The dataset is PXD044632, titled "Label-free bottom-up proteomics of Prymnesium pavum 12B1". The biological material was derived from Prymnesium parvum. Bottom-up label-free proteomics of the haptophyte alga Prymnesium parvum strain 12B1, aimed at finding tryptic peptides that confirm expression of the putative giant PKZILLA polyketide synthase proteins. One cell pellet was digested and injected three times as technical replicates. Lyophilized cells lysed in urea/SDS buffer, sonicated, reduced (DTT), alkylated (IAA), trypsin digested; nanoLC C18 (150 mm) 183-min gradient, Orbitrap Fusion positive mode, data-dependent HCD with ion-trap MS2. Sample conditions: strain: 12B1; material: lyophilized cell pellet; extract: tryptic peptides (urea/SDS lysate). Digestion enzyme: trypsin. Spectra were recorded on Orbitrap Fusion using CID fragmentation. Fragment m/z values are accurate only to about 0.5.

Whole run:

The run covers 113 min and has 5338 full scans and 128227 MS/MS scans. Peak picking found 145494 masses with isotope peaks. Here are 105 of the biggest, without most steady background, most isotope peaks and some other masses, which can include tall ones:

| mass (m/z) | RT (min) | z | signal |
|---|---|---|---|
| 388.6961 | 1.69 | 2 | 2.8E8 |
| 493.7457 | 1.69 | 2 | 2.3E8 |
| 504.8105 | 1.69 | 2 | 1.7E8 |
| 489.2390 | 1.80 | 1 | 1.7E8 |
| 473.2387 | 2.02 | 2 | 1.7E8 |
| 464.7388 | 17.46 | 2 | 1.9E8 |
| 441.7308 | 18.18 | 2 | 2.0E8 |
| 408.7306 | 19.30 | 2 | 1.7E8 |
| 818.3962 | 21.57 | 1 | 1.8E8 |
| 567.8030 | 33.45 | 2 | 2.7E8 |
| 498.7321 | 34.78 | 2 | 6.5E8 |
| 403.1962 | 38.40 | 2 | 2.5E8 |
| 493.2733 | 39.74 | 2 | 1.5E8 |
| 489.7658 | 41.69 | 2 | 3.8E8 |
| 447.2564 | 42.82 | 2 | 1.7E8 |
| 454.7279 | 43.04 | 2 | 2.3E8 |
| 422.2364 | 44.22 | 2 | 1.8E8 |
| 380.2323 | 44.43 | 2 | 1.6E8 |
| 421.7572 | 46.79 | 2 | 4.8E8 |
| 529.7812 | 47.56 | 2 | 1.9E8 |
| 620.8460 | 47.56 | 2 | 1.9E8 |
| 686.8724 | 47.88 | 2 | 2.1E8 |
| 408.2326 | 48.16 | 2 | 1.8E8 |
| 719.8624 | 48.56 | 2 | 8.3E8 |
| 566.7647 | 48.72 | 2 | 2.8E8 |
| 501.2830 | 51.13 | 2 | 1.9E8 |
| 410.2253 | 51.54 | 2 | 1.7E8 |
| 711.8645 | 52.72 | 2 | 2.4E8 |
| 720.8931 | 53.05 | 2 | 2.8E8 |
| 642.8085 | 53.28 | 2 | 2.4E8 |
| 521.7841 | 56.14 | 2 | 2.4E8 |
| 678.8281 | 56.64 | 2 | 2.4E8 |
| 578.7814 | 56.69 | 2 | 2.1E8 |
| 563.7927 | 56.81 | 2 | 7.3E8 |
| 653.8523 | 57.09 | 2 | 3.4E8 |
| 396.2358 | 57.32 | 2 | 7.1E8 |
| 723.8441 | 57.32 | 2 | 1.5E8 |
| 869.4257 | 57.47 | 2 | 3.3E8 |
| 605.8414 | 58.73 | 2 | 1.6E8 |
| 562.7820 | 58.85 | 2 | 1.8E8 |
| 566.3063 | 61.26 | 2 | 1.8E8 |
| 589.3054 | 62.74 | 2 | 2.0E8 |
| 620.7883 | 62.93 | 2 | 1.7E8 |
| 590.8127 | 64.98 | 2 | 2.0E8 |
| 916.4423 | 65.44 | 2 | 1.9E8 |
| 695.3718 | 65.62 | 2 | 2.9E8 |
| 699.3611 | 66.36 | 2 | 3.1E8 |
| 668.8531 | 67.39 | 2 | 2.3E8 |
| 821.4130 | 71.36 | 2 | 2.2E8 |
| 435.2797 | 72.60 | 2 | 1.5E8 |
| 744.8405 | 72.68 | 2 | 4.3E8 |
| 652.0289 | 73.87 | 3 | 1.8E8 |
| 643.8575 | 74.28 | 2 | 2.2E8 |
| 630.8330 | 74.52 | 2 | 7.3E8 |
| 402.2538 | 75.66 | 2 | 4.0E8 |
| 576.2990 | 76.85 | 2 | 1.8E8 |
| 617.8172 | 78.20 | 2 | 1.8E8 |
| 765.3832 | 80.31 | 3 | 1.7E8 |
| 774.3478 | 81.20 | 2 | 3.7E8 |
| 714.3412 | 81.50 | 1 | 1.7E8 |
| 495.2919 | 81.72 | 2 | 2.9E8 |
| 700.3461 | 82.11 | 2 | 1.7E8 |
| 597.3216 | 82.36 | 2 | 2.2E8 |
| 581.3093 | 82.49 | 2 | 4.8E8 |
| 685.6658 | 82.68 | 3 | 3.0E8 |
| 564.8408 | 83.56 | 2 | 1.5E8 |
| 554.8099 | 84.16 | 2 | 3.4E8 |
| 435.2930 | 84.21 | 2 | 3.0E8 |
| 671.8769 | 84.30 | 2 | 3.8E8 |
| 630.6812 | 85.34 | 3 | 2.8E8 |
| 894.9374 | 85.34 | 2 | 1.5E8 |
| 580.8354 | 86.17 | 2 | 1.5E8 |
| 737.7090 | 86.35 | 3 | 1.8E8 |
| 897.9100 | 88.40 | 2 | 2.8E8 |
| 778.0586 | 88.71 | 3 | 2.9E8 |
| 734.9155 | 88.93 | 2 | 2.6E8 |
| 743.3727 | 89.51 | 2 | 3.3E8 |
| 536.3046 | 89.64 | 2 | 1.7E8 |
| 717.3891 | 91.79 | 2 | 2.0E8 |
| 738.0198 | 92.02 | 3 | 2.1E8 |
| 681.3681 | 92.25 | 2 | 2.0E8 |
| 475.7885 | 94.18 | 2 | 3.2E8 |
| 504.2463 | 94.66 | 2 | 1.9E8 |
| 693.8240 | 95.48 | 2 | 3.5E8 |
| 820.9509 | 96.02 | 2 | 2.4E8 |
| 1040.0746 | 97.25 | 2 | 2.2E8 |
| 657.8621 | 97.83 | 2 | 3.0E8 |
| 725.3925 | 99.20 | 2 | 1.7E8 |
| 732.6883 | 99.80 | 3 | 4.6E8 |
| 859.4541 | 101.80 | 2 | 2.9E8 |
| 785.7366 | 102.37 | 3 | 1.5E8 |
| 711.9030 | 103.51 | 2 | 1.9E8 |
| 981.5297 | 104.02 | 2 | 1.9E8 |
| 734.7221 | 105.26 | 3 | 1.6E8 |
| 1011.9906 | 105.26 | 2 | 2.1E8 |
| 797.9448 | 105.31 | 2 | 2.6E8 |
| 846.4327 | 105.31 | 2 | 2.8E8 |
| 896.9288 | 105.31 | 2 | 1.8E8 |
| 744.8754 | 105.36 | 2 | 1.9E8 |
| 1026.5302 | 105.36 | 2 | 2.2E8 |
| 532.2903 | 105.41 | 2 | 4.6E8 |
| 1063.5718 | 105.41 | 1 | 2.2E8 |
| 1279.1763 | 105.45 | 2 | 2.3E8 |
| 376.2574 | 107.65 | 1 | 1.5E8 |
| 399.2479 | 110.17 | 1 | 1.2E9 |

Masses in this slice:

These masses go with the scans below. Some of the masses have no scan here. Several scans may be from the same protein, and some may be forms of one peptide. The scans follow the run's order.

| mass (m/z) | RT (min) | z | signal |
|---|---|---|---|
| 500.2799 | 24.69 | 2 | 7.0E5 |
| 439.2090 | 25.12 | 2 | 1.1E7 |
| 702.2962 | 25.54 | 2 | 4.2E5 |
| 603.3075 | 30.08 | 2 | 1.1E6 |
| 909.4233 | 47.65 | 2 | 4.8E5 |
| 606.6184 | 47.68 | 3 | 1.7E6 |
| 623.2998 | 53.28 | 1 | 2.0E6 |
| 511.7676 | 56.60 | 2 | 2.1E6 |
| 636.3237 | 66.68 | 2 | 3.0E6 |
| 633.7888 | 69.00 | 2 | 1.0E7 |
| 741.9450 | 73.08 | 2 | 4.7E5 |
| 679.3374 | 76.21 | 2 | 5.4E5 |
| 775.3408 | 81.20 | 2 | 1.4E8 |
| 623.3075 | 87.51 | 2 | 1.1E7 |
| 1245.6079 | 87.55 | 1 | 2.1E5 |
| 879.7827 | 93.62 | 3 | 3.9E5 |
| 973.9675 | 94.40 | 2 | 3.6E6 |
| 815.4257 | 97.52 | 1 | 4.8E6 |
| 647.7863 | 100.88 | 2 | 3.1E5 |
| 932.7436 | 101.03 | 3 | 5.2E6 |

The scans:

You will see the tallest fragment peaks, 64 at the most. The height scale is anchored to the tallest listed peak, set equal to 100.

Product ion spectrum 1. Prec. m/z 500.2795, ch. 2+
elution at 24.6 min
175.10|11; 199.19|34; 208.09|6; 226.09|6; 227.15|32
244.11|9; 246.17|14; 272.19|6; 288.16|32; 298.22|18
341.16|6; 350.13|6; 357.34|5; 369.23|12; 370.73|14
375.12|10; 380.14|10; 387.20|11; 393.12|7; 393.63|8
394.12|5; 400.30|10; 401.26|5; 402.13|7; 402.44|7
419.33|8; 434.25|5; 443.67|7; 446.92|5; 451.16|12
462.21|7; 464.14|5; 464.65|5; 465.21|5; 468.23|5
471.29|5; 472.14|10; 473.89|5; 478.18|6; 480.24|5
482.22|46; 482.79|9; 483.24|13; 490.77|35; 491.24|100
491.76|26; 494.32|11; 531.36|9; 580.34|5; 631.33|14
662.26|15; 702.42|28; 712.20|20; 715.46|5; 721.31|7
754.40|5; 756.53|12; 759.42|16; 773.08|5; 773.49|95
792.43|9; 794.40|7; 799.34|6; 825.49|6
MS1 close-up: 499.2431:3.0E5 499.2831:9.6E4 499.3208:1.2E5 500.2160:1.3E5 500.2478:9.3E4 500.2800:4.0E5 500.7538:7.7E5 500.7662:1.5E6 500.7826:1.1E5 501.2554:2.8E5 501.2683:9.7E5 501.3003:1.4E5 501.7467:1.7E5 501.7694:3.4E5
Assigned peaks: 175.10 y1; 199.19 a2; 227.15 b2; 246.17 y2; 298.22 b3; 369.23 b4; 375.12 y3; 387.20 y7++; 480.24 b5-NH3; 491.24 parent-H2O++; 631.33 y5; 702.42 y6; 754.40 b7; 773.49 y7; 825.49 b8
Proposed peptide: LLAAQQEAR
Reliability: high

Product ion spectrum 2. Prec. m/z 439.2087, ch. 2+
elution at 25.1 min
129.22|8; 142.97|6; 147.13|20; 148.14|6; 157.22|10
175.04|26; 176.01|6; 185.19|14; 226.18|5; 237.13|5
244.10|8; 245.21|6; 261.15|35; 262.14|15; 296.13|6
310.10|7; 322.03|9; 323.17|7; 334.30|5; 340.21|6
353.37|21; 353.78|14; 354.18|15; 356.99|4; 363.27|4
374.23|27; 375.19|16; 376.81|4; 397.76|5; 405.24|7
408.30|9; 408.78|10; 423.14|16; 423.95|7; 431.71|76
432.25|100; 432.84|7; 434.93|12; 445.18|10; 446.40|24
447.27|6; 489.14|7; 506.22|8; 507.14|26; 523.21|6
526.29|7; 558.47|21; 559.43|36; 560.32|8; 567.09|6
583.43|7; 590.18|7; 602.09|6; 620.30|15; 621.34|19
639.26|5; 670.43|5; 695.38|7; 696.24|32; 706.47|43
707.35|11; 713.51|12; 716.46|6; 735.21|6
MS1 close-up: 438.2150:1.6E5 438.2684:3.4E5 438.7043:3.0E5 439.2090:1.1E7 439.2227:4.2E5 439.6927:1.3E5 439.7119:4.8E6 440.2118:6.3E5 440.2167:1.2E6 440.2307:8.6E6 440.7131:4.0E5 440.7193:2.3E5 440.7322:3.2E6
Assigned peaks: none made
Proposed peptide: unidentified

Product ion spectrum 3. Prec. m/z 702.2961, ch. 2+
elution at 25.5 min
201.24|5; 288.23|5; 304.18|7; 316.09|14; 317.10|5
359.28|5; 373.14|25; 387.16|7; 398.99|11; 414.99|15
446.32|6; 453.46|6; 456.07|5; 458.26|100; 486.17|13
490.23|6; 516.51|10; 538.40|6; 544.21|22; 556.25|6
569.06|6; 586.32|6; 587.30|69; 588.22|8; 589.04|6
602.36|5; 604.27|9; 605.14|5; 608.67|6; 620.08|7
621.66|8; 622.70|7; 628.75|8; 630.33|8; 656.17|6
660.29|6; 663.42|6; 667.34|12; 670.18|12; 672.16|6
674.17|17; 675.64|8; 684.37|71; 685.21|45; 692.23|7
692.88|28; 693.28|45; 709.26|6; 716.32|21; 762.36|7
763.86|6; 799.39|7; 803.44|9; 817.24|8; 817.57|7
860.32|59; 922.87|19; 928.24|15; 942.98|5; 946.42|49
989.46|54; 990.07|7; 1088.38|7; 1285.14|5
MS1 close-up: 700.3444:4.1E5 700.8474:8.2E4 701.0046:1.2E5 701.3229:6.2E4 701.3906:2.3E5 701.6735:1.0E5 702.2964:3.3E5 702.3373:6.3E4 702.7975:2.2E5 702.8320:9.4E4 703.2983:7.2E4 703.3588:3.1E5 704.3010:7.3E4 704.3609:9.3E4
Assigned peaks: 201.24 b2; 288.23 a3; 316.09 b3; 387.16 a4; 414.99 b4; 458.26 y4; 486.17 y9-H2O++; 544.21 b5; 587.30 y5; 588.22 y5 13C; 602.36 y11++; 660.29 a7; 670.18 b7-H2O; 693.28 parent-H2O++; 716.32 y6; 799.39 b8-H2O; 803.44 y7; 817.24 b8; 860.32 y8; 928.24 b9-H2O; 946.42 b9; 989.46 y9
Proposed peptide: AEDVEGSEEPEGR
Reliability: high

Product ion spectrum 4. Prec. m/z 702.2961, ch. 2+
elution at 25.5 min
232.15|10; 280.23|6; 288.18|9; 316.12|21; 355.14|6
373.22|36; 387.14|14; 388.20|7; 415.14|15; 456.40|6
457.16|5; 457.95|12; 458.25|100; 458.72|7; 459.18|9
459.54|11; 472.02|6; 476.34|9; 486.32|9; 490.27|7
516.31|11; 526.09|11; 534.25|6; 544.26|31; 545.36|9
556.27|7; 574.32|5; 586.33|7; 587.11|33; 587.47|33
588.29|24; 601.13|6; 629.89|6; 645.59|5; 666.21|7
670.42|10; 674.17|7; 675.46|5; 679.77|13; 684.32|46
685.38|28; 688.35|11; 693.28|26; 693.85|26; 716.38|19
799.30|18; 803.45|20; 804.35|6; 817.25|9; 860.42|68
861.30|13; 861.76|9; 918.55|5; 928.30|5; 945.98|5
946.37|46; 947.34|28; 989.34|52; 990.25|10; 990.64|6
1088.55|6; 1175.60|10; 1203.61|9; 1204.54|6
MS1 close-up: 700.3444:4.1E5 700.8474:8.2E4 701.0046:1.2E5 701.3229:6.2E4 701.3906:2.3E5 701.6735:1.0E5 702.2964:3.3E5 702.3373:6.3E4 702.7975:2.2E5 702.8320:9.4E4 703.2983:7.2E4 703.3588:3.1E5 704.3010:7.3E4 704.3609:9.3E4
Same precursor as scan 3 and at about the same time. The peaks in common include that scan's b8, b9, y4, y5, y6, y7, y8 and y9.
Assigned peaks: 232.15 y2; 288.18 a3; 316.12 b3; 387.14 a4; 415.14 b4; 458.25 y4; 486.32 y9-H2O++; 516.31 a5; 526.09 b5-H2O; 544.26 b5; 545.36 b5 13C; 587.47 y5; 601.13 b6; 670.42 b7-H2O; 688.35 b7; 693.28 parent-H2O++; 716.38 y6; 799.30 b8-H2O; 803.45 y7; 804.35 y7 13C; 817.25 b8; 860.42 y8; 861.30 y8 13C; 928.30 b9-H2O; 946.37 b9; 947.34 b9 13C; 989.34 y9; 990.25 y9 13C; 1088.55 y10; 1203.61 y11; 1204.54 y11 13C
Proposed peptide: AEDVEGSEEPEGR
Reliability: high

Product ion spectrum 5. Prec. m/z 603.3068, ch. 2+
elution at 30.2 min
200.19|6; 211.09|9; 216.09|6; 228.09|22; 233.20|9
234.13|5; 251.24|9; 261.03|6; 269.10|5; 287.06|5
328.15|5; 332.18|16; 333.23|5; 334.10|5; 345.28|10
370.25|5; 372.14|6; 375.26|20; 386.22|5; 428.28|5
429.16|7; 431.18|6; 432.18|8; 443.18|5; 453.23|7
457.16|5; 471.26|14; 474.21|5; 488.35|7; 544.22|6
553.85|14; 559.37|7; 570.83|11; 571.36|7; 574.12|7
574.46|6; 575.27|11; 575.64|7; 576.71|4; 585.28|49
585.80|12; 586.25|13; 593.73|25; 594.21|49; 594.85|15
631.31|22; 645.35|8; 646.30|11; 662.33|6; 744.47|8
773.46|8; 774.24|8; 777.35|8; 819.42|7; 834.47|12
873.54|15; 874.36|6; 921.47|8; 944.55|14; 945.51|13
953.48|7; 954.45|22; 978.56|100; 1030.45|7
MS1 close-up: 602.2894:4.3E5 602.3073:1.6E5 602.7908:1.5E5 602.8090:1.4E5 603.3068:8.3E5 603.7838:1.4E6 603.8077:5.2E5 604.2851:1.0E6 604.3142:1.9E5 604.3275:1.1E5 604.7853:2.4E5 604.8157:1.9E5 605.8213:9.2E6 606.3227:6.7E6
Assigned peaks: 200.19 a2; 211.09 b2-NH3; 228.09 b2; 332.18 y6++; 372.14 b4; 375.26 y3; 429.16 b5; 471.26 y4-NH3; 488.35 y4; 544.22 b6; 553.85 y11++; 575.27 y5; 594.21 parent-H2O++; 631.31 b7; 645.35 y6-NH3; 662.33 y6; 777.35 y7; 834.47 y8; 921.47 y9; 978.56 y10
Proposed peptide: VQGSGDSSLTVR
Reliability: high

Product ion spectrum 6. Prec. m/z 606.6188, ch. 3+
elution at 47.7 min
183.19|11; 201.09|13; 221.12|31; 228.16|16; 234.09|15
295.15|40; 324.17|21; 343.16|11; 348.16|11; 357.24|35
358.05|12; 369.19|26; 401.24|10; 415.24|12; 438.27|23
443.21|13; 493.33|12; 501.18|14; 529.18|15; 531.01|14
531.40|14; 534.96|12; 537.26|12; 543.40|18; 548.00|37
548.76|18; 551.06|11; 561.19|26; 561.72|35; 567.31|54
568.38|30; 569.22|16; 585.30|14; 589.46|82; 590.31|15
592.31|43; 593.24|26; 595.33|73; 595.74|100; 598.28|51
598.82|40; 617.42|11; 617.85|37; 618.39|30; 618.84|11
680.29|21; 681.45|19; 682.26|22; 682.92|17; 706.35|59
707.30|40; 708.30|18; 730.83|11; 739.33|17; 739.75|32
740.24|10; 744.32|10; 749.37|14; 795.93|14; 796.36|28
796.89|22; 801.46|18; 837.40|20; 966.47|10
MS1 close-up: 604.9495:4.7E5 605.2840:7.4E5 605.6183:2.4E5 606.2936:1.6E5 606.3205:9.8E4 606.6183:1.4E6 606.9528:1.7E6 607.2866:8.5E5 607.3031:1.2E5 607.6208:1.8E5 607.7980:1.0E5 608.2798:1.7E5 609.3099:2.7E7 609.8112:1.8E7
Assigned peaks: 201.09 a2; 234.09 y2; 324.17 b3-H2O; 438.27 b4-H2O; 548.00 b9-H2O++; 561.19 y10++; 567.31 b5-H2O; 585.30 b5; 592.31 y6; 617.42 y11++; 680.29 b6-H2O; 682.26 y12++; 706.35 y7; 739.33 y13++; 837.40 b7-NH3
Proposed peptide: EVLNELREENGGDESK
Reliability: fairly high

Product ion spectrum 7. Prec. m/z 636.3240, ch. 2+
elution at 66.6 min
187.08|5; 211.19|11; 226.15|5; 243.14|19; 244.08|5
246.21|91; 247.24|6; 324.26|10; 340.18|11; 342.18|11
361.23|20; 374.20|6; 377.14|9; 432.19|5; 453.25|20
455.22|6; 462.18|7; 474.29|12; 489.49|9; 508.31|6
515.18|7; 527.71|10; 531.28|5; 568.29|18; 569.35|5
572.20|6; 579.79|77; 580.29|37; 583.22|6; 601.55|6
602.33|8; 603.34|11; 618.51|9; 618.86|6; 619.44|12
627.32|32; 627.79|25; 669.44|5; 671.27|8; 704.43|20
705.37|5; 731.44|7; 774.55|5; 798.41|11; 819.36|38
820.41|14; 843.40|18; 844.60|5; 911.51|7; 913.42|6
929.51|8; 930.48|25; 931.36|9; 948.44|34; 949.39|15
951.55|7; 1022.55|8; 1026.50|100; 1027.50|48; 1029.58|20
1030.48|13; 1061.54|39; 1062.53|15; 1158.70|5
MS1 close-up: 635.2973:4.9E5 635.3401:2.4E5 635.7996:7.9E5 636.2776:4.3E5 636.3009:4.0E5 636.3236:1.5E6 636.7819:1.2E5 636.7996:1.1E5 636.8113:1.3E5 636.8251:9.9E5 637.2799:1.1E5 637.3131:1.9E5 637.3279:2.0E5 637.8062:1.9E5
Assigned peaks: 211.19 b2; 246.21 y2; 324.26 b3; 361.23 y3; 453.25 b4; 474.29 y4; 531.28 y9++; 568.29 b5; 569.35 b5 13C; 579.79 y10++; 603.34 y5; 627.32 parent-H2O++; 669.44 b6; 704.43 y6; 705.37 y6 13C; 798.41 b7; 819.36 y7; 820.41 y7 13C; 911.51 b8; 930.48 y8-H2O; 931.36 y8-H2O 13C; 948.44 y8; 949.39 y8 13C; 1026.50 b9; 1027.50 b9 13C; 1061.54 y9; 1062.53 y9 13C; 1158.70 y10
Proposed peptide: LPLEDTEIDAR
Reliability: high

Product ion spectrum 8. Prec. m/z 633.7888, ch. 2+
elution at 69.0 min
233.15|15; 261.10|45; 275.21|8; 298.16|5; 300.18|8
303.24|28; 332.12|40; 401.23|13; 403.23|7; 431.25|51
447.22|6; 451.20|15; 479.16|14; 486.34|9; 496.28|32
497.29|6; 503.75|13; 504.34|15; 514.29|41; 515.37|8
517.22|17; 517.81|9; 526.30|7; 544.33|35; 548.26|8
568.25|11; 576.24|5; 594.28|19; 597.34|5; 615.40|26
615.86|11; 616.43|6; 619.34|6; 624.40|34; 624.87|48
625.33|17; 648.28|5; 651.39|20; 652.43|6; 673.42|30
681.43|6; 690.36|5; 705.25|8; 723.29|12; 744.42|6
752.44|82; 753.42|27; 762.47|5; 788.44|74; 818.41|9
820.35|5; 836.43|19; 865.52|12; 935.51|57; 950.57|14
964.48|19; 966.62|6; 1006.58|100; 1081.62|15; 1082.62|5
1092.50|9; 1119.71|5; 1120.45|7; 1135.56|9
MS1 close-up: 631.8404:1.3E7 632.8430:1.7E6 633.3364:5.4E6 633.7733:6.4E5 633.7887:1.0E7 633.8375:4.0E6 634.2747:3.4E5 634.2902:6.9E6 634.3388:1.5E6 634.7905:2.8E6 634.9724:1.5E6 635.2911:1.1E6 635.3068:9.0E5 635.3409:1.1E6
Assigned peaks: 233.15 a2; 261.10 b2; 303.24 y2; 332.12 b3; 431.25 y3; 451.20 a4; 479.16 b4; 503.75 y8++; 526.30 y4-H2O; 544.33 y4; 568.25 y9++; 576.24 b5-H2O; 594.28 b5; 624.87 parent-H2O++; 673.42 y5; 705.25 b6-H2O; 723.29 b6; 788.44 y6; 818.41 b7-H2O; 836.43 b7; 935.51 y7; 964.48 b8; 1006.58 y8; 1092.50 b9; 1135.56 y9
Proposed peptide: MEAFDELQQR
Reliability: high

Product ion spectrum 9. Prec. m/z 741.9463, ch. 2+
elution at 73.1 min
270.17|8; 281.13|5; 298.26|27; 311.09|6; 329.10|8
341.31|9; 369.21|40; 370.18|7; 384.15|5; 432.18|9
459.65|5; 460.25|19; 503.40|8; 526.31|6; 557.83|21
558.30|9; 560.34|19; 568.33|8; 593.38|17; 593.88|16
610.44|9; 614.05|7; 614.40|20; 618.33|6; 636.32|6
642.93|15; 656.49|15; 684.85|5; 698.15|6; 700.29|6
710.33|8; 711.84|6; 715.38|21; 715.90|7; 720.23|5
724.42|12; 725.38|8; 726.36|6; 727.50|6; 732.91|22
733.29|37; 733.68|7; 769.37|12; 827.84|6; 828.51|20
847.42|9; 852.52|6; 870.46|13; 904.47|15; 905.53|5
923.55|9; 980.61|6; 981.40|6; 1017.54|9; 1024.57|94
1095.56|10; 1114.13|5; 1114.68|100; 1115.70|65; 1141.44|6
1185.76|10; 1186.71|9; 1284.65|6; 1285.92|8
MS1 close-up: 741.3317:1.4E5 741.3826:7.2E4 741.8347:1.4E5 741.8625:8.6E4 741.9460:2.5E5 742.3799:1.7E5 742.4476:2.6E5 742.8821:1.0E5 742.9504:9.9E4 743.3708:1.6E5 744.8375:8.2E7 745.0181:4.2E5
Assigned peaks: 270.17 a3; 298.26 b3; 341.31 a4; 369.21 b4; 370.18 b4 13C; 503.40 y5; 557.83 y12++; 560.34 y6; 593.38 y13++; 618.33 b7-H2O; 636.32 b7; 642.93 y14++; 733.29 parent-H2O++; 847.42 y9; 904.47 y10; 923.55 b10; 980.61 b11; 1017.54 y11; 1114.68 y12; 1115.70 y12 13C; 1185.76 y13; 1186.71 y13 13C; 1284.65 y14
Proposed peptide: VVVAPIGSTVGGTVVK
Reliability: high

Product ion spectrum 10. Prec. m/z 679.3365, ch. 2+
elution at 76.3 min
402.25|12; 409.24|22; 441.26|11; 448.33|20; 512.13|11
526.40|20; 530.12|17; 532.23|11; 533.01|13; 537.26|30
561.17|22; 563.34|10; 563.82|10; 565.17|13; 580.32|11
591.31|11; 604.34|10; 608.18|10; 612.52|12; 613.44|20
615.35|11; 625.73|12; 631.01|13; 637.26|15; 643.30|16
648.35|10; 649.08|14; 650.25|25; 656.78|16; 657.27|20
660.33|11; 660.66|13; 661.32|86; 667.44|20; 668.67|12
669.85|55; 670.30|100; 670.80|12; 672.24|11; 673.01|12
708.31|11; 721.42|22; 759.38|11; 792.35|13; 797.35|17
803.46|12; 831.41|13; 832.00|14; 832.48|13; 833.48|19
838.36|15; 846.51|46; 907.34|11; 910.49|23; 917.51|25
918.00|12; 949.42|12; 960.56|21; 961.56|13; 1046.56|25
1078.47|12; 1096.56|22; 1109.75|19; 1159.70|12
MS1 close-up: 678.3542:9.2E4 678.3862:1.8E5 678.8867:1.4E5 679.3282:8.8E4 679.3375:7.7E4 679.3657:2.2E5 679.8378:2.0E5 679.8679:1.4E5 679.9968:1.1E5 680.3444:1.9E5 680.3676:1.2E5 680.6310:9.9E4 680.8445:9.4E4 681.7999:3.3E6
Assigned peaks: 409.24 y3; 537.26 y4; 637.26 b6; 650.25 y5; 670.30 parent-H2O++; 708.31 b7; 721.42 y6; 792.35 y7; 907.34 y8; 949.42 b9; 1096.56 b10
Proposed peptide: FTTTDAALQFSR
Reliability: high

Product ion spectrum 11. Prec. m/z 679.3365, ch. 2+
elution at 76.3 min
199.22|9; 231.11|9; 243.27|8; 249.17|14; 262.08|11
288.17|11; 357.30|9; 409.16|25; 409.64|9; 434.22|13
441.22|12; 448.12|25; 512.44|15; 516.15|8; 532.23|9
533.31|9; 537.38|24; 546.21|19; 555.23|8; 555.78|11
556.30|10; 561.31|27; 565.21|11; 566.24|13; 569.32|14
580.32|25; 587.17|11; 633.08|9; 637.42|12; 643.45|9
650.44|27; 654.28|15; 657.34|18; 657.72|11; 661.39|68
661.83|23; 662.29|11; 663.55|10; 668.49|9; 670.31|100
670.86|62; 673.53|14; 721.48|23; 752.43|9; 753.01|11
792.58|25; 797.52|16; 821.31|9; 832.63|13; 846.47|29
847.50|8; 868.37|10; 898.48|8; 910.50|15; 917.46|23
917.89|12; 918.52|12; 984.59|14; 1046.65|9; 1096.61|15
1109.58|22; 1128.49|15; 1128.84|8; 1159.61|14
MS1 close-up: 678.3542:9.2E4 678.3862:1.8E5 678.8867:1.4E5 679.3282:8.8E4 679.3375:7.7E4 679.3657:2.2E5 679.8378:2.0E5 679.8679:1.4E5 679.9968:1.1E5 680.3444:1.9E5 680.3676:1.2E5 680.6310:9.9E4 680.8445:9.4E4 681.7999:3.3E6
Same precursor as scan 10 and at about the same time. Recurring here: that scan's b6, b10, y3, y4, y5, y6 and y7.
Assigned peaks: 231.11 b2-H2O; 249.17 b2; 262.08 y2; 409.16 y3; 537.38 y4; 566.24 b5; 637.42 b6; 650.44 y5; 670.31 parent-H2O++; 721.48 y6; 792.58 y7; 1096.61 b10; 1109.58 y10
Proposed peptide: FTTTDAALQFSR
Reliability: high

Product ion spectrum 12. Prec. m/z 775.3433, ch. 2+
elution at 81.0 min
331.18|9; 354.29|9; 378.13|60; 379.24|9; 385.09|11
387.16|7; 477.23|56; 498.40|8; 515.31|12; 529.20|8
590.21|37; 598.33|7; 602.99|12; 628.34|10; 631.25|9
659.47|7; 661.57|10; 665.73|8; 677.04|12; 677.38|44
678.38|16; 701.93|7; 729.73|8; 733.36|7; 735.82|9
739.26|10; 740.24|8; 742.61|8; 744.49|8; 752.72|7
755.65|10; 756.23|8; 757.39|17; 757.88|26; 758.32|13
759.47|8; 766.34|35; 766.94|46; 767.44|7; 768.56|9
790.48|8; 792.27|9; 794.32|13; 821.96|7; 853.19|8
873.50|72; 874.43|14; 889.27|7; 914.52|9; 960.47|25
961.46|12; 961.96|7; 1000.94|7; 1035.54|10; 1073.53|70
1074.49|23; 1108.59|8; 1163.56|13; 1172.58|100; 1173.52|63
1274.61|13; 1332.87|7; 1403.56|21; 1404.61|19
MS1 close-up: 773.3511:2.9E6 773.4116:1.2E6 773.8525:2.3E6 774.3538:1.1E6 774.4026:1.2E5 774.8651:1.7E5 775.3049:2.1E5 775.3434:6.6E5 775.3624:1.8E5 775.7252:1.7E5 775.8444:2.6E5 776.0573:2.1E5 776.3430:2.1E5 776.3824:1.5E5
Assigned peaks: 378.13 y3; 379.24 y3 13C; 477.23 y4; 590.21 y5; 659.47 b6-H2O; 661.57 y6; 677.38 b6; 678.38 b6 13C; 756.23 b7-H2O; 766.34 parent-H2O++; 873.50 y8; 874.43 y8 13C; 889.27 b8; 960.47 b9; 961.46 b9 13C; 1073.53 b10; 1074.49 b10 13C; 1172.58 b11; 1173.52 b11 13C; 1403.56 b13; 1404.61 b13 13C
Proposed peptide: VLDM[+15.9949]SDPDALVC[+57.0215]AQ
Reliability: high

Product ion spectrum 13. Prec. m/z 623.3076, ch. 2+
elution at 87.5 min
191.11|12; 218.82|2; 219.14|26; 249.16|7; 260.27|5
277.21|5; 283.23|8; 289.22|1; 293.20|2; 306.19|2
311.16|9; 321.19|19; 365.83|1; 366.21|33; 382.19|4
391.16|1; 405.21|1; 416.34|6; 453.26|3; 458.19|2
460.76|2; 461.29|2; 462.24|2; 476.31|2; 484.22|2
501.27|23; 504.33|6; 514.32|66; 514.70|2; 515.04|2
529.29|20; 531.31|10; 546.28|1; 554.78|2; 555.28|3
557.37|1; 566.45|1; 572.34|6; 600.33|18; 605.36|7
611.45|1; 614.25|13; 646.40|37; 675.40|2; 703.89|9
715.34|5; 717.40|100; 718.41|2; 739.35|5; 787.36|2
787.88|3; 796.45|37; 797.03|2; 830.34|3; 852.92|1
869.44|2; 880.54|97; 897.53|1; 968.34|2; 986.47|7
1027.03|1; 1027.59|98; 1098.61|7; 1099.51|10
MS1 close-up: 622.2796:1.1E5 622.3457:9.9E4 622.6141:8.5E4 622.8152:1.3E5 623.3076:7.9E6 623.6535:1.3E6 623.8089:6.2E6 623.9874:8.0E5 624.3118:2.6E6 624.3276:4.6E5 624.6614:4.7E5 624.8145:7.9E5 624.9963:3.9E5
Assigned peaks: 191.11 a2; 219.14 b2; 260.27 y2; 366.21 b3; 416.34 y4; 501.27 a4; 514.32 y9++; 529.29 b4; 531.31 y5; 572.34 a5; 600.33 b5; 614.25 parent-H2O++; 646.40 y6; 715.34 b6; 717.40 y7; 718.41 y7 13C; 830.34 b7; 869.44 b8-H2O; 880.54 y8; 986.47 b9; 1027.59 y9; 1098.61 y10; 1099.51 b10
Proposed peptide: FAFYADDGVIK
Reliability: high

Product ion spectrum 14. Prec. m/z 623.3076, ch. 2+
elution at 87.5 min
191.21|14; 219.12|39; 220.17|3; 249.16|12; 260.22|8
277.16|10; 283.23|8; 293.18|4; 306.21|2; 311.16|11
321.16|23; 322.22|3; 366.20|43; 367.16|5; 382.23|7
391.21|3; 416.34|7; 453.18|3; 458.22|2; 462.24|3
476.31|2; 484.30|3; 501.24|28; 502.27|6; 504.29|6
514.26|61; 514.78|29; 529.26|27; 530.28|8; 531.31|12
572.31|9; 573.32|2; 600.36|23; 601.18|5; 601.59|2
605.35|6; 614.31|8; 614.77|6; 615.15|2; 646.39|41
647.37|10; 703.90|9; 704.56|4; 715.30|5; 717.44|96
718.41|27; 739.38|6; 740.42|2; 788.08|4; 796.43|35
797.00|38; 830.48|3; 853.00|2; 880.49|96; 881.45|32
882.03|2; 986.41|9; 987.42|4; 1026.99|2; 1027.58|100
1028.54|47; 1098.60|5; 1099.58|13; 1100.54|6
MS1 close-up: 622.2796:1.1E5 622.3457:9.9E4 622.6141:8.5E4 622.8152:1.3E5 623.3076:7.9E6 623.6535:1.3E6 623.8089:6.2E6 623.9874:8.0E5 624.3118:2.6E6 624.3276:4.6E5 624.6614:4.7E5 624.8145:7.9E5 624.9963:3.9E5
The same precursor as scan 13 and at about the same time. Recurring here: that scan's y4, y5, y6, y7, y8, y9, y9++ and y10.
Assigned peaks: 191.21 a2; 219.12 b2; 260.22 y2; 366.20 b3; 367.16 b3 13C; 416.34 y4; 501.24 a4; 514.26 y9++; 529.26 b4; 530.28 b4 13C; 531.31 y5; 572.31 a5; 600.36 b5; 601.18 b5 13C; 614.31 parent-H2O++; 646.39 y6; 647.37 y6 13C; 715.30 b6; 717.44 y7; 718.41 y7 13C; 830.48 b7; 880.49 y8; 881.45 y8 13C; 986.41 b9; 987.42 b9 13C; 1027.58 y9; 1028.54 y9 13C; 1098.60 y10; 1099.58 b10; 1100.54 b10 13C
Proposed peptide: FAFYADDGVIK
Reliability: high

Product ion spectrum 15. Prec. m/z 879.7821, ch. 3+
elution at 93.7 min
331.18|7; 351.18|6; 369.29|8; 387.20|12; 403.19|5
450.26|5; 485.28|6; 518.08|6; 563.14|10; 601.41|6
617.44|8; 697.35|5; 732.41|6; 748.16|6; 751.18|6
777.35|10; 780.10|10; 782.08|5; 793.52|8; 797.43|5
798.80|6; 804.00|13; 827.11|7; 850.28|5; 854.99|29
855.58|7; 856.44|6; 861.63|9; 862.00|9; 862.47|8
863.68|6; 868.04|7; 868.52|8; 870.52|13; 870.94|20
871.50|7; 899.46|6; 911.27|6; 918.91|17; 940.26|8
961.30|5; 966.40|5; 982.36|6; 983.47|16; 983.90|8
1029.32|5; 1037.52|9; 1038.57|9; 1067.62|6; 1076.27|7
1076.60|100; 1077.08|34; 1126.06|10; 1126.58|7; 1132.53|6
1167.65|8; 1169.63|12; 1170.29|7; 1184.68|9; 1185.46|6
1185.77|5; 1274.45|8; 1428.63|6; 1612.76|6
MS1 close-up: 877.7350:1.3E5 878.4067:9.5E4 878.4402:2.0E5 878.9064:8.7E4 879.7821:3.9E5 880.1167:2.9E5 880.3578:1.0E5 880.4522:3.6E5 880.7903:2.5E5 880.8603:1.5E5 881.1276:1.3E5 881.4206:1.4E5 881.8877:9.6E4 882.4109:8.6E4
Assigned peaks: 369.29 b4-H2O; 387.20 b4; 450.26 y8++; 777.35 b15++; 780.10 y22+++; 797.43 y15-H2O++; 854.99 y16++; 899.46 y8; 918.91 y17++; 983.47 y18++; 1076.60 y20++; 1126.06 y21++; 1167.65 y11-H2O; 1169.63 y22++
Proposed peptide: LSVSVGEEQPLTIVTNATNVEHGSR
Reliability: fairly high

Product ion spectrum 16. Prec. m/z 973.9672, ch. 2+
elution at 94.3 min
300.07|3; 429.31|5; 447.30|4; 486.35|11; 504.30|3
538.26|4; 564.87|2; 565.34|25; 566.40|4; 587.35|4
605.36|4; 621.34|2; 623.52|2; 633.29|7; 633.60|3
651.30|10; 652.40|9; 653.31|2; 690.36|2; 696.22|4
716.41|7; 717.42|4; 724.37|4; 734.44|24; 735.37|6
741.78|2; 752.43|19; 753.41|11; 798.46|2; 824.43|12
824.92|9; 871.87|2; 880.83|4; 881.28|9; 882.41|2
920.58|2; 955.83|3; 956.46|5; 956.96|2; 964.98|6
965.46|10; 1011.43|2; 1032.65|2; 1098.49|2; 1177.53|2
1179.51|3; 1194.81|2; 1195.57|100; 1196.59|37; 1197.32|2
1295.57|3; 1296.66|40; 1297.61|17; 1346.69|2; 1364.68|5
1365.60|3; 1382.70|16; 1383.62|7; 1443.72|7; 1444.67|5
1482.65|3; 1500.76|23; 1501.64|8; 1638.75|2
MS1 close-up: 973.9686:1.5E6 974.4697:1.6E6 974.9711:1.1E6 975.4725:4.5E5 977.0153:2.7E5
Assigned peaks: 429.31 b4-H2O; 447.30 b4; 486.35 b5-H2O; 504.30 b5; 565.34 y5; 566.40 y5 13C; 623.52 a6; 633.29 b6-H2O; 651.30 b6; 652.40 y6; 653.31 y6 13C; 724.37 a7; 734.44 b7-H2O; 752.43 b7; 753.41 y7; 824.43 y15++; 881.28 y16++; 964.98 parent-H2O++; 1011.43 y9; 1098.49 y10; 1177.53 y11-H2O; 1195.57 y11; 1196.59 y11 13C; 1295.57 b12; 1296.66 y12; 1297.61 y12 13C; 1364.68 b13-H2O; 1365.60 b13-H2O 13C; 1382.70 b13; 1383.62 b13 13C; 1443.72 y13; 1444.67 y13 13C; 1482.65 y14-H2O; 1500.76 y14; 1501.64 y14 13C
Proposed peptide: SVLFGFTPSEETSPGTYK
Reliability: high

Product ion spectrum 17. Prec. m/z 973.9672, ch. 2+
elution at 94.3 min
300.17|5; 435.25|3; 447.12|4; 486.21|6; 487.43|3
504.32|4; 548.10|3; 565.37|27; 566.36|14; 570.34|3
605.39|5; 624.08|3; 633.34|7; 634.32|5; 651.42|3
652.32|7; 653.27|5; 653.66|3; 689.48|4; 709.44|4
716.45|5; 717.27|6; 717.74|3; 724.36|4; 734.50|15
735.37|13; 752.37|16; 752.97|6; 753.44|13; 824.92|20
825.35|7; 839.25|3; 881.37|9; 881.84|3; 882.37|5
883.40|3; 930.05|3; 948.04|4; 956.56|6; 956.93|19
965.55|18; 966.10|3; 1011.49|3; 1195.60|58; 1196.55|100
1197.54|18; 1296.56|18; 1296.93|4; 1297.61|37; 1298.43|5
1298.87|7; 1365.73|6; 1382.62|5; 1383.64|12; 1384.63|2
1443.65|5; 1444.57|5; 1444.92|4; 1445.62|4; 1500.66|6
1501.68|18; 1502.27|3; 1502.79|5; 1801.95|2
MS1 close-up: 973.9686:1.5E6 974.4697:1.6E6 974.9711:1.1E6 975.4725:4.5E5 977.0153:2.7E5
Same precursor as scan 16 and at about the same time. Recurring here: that scan's y5, y6, y9, y11, y12, y13, y14 and y16++.
Assigned peaks: 300.17 b3; 447.12 b4; 486.21 b5-H2O; 504.32 b5; 565.37 y5; 633.34 b6-H2O; 651.42 b6; 652.32 y6; 724.36 a7; 734.50 b7-H2O; 752.37 b7; 881.37 y16++; 882.37 y8; 883.40 y8 13C; 1011.49 y9; 1195.60 y11; 1296.56 y12; 1382.62 b13; 1443.65 y13; 1444.57 y13 13C; 1500.66 y14
Proposed peptide: SVLFGFTPSEETSPGTYK
Reliability: high

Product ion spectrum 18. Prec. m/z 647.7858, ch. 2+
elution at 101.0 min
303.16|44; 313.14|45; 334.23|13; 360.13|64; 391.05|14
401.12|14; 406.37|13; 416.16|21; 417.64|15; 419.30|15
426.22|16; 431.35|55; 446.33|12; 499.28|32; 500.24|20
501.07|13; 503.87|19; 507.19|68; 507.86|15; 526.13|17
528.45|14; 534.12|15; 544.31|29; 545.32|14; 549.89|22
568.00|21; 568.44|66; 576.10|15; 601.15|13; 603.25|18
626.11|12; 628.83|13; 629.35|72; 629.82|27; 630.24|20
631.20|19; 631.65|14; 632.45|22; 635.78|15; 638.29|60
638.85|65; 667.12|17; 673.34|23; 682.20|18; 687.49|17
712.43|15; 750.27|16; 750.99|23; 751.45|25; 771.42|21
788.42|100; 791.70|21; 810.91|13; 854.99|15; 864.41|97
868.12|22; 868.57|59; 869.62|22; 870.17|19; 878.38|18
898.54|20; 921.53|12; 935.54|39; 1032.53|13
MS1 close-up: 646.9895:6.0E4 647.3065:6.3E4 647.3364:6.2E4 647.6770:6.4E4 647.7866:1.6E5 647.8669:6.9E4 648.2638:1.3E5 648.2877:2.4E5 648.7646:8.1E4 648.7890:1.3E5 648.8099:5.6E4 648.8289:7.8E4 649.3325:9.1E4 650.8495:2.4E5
Relative to scan 8, this peptide measures about 27.99 Da heavier. Shared peaks include scan 8's y2, y3, y4, y5, y6, y7, y8++ and y9++. Moved by the same mass: scan 8's b3 to 360.13, b4 to 507.19, b7 to 864.41.
Assigned peaks: 303.16 y2; 360.13 b3; 431.35 y3; 503.87 y8++; 507.19 b4; 544.31 y4; 545.32 y4 13C; 568.44 y9++; 638.85 parent-H2O++; 673.34 y5; 771.42 y6-NH3; 788.42 y6; 864.41 b7; 935.54 y7
Proposed peptide: [+27.9949]-MEAFDELQQR
Reliability: fairly high

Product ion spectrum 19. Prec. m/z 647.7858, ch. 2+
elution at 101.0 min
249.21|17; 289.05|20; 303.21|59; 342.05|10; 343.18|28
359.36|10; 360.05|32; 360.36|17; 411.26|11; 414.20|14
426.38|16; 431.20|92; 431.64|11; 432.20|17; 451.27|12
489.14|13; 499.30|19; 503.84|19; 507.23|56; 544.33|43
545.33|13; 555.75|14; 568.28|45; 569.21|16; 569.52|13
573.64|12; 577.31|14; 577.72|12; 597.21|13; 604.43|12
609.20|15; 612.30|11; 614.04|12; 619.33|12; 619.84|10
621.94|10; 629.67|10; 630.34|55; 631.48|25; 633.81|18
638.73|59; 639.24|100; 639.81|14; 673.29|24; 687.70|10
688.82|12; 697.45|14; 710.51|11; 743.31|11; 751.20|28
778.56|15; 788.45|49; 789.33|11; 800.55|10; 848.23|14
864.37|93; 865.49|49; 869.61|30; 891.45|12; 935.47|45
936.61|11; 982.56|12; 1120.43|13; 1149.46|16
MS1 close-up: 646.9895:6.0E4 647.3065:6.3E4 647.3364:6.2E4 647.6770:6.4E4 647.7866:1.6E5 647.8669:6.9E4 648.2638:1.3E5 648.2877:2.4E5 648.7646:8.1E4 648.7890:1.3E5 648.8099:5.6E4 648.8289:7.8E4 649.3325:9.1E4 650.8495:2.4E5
Same precursor as scan 18 and at about the same time. The peaks in common include scan 18's y2, y3, y4, y5, y6, y7, y8++ and y9++.
Assigned peaks: 289.05 b2; 303.21 y2; 342.05 b3-H2O; 360.05 b3; 414.20 y3-NH3; 431.20 y3; 489.14 b4-H2O; 503.84 y8++; 507.23 b4; 544.33 y4; 545.33 y4 13C; 568.28 y9++; 638.73 parent-H2O++; 673.29 y5; 751.20 b6; 788.45 y6; 789.33 y6 13C; 864.37 b7; 865.49 b7 13C; 935.47 y7; 936.61 y7 13C; 1120.43 b9
Proposed peptide: [+27.9949]-MEAFDELQQR
Reliability: fairly high

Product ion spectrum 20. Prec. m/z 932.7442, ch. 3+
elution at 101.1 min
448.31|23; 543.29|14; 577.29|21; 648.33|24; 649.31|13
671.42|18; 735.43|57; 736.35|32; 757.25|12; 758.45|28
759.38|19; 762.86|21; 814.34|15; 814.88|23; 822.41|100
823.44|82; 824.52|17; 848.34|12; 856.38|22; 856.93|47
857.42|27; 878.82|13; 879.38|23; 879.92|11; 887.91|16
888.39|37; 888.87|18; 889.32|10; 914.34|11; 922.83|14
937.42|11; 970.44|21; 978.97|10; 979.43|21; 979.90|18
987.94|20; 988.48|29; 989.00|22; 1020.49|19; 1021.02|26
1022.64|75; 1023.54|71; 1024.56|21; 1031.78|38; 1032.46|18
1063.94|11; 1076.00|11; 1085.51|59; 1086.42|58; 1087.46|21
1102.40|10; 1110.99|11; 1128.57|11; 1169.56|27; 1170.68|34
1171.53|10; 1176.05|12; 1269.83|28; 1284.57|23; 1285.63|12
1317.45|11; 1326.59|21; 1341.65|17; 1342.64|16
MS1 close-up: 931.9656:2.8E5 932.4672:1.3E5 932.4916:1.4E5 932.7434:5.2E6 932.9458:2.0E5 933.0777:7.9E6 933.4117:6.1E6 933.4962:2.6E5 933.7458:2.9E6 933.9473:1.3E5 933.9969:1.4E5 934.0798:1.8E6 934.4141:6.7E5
Assigned peaks: 448.31 y4; 543.29 b10++; 577.29 y5; 648.33 y6; 649.31 y6 13C; 671.42 b6 or y13++; 735.43 y7; 736.35 y7 13C; 757.25 b15++ or y15++; 758.45 b7; 814.34 b16++; 822.41 y8; 856.38 y17++; 887.91 b17++; 914.34 y18++; 970.44 b9; 987.94 b19++; 1022.64 y10; 1031.78 b20++; 1063.94 y21++; 1085.51 b10; 1169.56 y11; 1284.57 y12; 1285.63 y12 13C; 1341.65 y13; 1342.64 y13 13C
Proposed peptide: AFHVSESPDDPTGDGDFSLSSAEGMLK
Reliability: high

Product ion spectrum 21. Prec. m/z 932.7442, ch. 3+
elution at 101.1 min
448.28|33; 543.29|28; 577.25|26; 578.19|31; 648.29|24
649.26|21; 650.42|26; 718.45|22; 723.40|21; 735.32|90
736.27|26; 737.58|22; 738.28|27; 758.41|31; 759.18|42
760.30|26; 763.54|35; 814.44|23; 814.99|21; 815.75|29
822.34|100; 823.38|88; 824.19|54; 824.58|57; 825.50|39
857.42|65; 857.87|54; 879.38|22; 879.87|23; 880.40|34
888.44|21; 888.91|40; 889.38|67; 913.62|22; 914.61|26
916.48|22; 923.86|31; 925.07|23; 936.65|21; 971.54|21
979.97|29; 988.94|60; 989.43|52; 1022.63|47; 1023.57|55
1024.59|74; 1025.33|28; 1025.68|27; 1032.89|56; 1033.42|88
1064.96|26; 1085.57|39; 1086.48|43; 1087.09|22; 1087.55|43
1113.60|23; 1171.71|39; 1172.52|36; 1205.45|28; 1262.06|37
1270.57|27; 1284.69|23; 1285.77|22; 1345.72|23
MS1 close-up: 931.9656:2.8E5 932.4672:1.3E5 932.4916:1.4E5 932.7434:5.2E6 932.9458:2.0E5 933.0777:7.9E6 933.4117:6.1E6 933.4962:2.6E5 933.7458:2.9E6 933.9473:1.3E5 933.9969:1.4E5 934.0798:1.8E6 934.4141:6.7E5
Same precursor as scan 20 and at about the same time. Shared peaks include scan 20's b16++, y4, y5, y6, y7, y8, y10 and y12.
Assigned peaks: 448.28 y4; 543.29 b10++; 577.25 y5; 648.29 y6; 718.45 y7-NH3; 735.32 y7; 736.27 y7 13C; 758.41 b7; 814.44 b16++; 822.34 y8; 971.54 y19++; 1022.63 y10; 1085.57 b10; 1171.71 y23++; 1284.69 y12; 1285.77 y12 13C
Proposed peptide: AFHVSESPDDPTGDGDFSLSSAEGMLK
Reliability: high

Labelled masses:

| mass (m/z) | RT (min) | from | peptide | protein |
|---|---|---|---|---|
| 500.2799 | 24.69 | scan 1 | LLAAQQEAR | UPF3 domain-containing protein (A0AB34IXR8) |
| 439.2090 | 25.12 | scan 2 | unknown | - |
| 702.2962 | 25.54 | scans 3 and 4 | AEDVEGSEEPEGR | Uncharacterized protein (A0AB34JQK8) |
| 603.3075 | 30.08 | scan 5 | VQGSGDSSLTVR | Phosphoglycerate mutase (2,3-diphosphoglycerate-dependent) (A0AB34JLS1) |
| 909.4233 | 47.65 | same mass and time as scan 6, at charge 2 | EVLNELREENGGDESK | Nucleolar protein 56 (A0AB34JFG4) |
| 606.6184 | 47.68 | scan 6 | EVLNELREENGGDESK | Nucleolar protein 56 (A0AB34JFG4) |
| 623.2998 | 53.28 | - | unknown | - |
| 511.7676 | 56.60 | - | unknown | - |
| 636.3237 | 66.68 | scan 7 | LPLEDTEIDAR | Histone-binding protein RBBP4-like N-terminal domain-containing protein (A0AB34JQ95) |
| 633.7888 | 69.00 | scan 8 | MEAFDELQQR | Uncharacterized protein (A0AB34JJA2) |
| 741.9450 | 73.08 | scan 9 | VVVAPIGSTVGGTVVK | Uncharacterized protein (A0AB34JQK8) |
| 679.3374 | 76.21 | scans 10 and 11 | FTTTDAALQFSR | UPF3 domain-containing protein (A0AB34IXR8) |
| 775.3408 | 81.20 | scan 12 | VLDM[+15.9949]SDPDALVC[+57.0215]AQ | Uncharacterized protein (A0AB34JJA2) |
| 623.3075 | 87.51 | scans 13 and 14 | FAFYADDGVIK | Redoxin domain-containing protein (A0AB34JEZ0) |
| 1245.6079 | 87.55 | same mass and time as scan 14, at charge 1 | FAFYADDGVIK | Redoxin domain-containing protein (A0AB34JEZ0) |
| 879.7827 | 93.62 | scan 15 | LSVSVGEEQPLTIVTNATNVEHGSR | Uncharacterized protein (A0AB34JQK8) |
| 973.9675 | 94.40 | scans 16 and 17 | SVLFGFTPSEETSPGTYK | Translocon-associated protein subunit alpha (A0AB34ILE1) |
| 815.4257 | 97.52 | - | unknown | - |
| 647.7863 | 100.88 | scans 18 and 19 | [+27.9949]-MEAFDELQQR | Uncharacterized protein (A0AB34JJA2) |
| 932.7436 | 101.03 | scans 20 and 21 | AFHVSESPDDPTGDGDFSLSSAEGMLK | Redoxin domain-containing protein (A0AB34JEZ0) |

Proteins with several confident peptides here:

- Scans 1, 10 and 11: 2 peptides of UPF3 domain-containing protein (AB1Y20_007422, A0AB34IXR8). These scans cover residues 72-83 and 204-212 of its 629 residues.
- Scans 3, 4, 9 and 15: 3 peptides of Uncharacterized protein (AB1Y20_019167, A0AB34JQK8). These scans cover residues 26-66 and 166-178 of its 755 residues.
- Scans 8, 12, 18 and 19: 2 peptides of Uncharacterized protein (AB1Y20_021636, A0AB34JJA2). These scans cover residues 132-141 and 199-212 of its 212 residues.
- Scans 13, 14, 20 and 21: 2 peptides of Redoxin domain-containing protein (AB1Y20_023304, A0AB34JEZ0). These scans cover residues 138-175 of its 177 residues.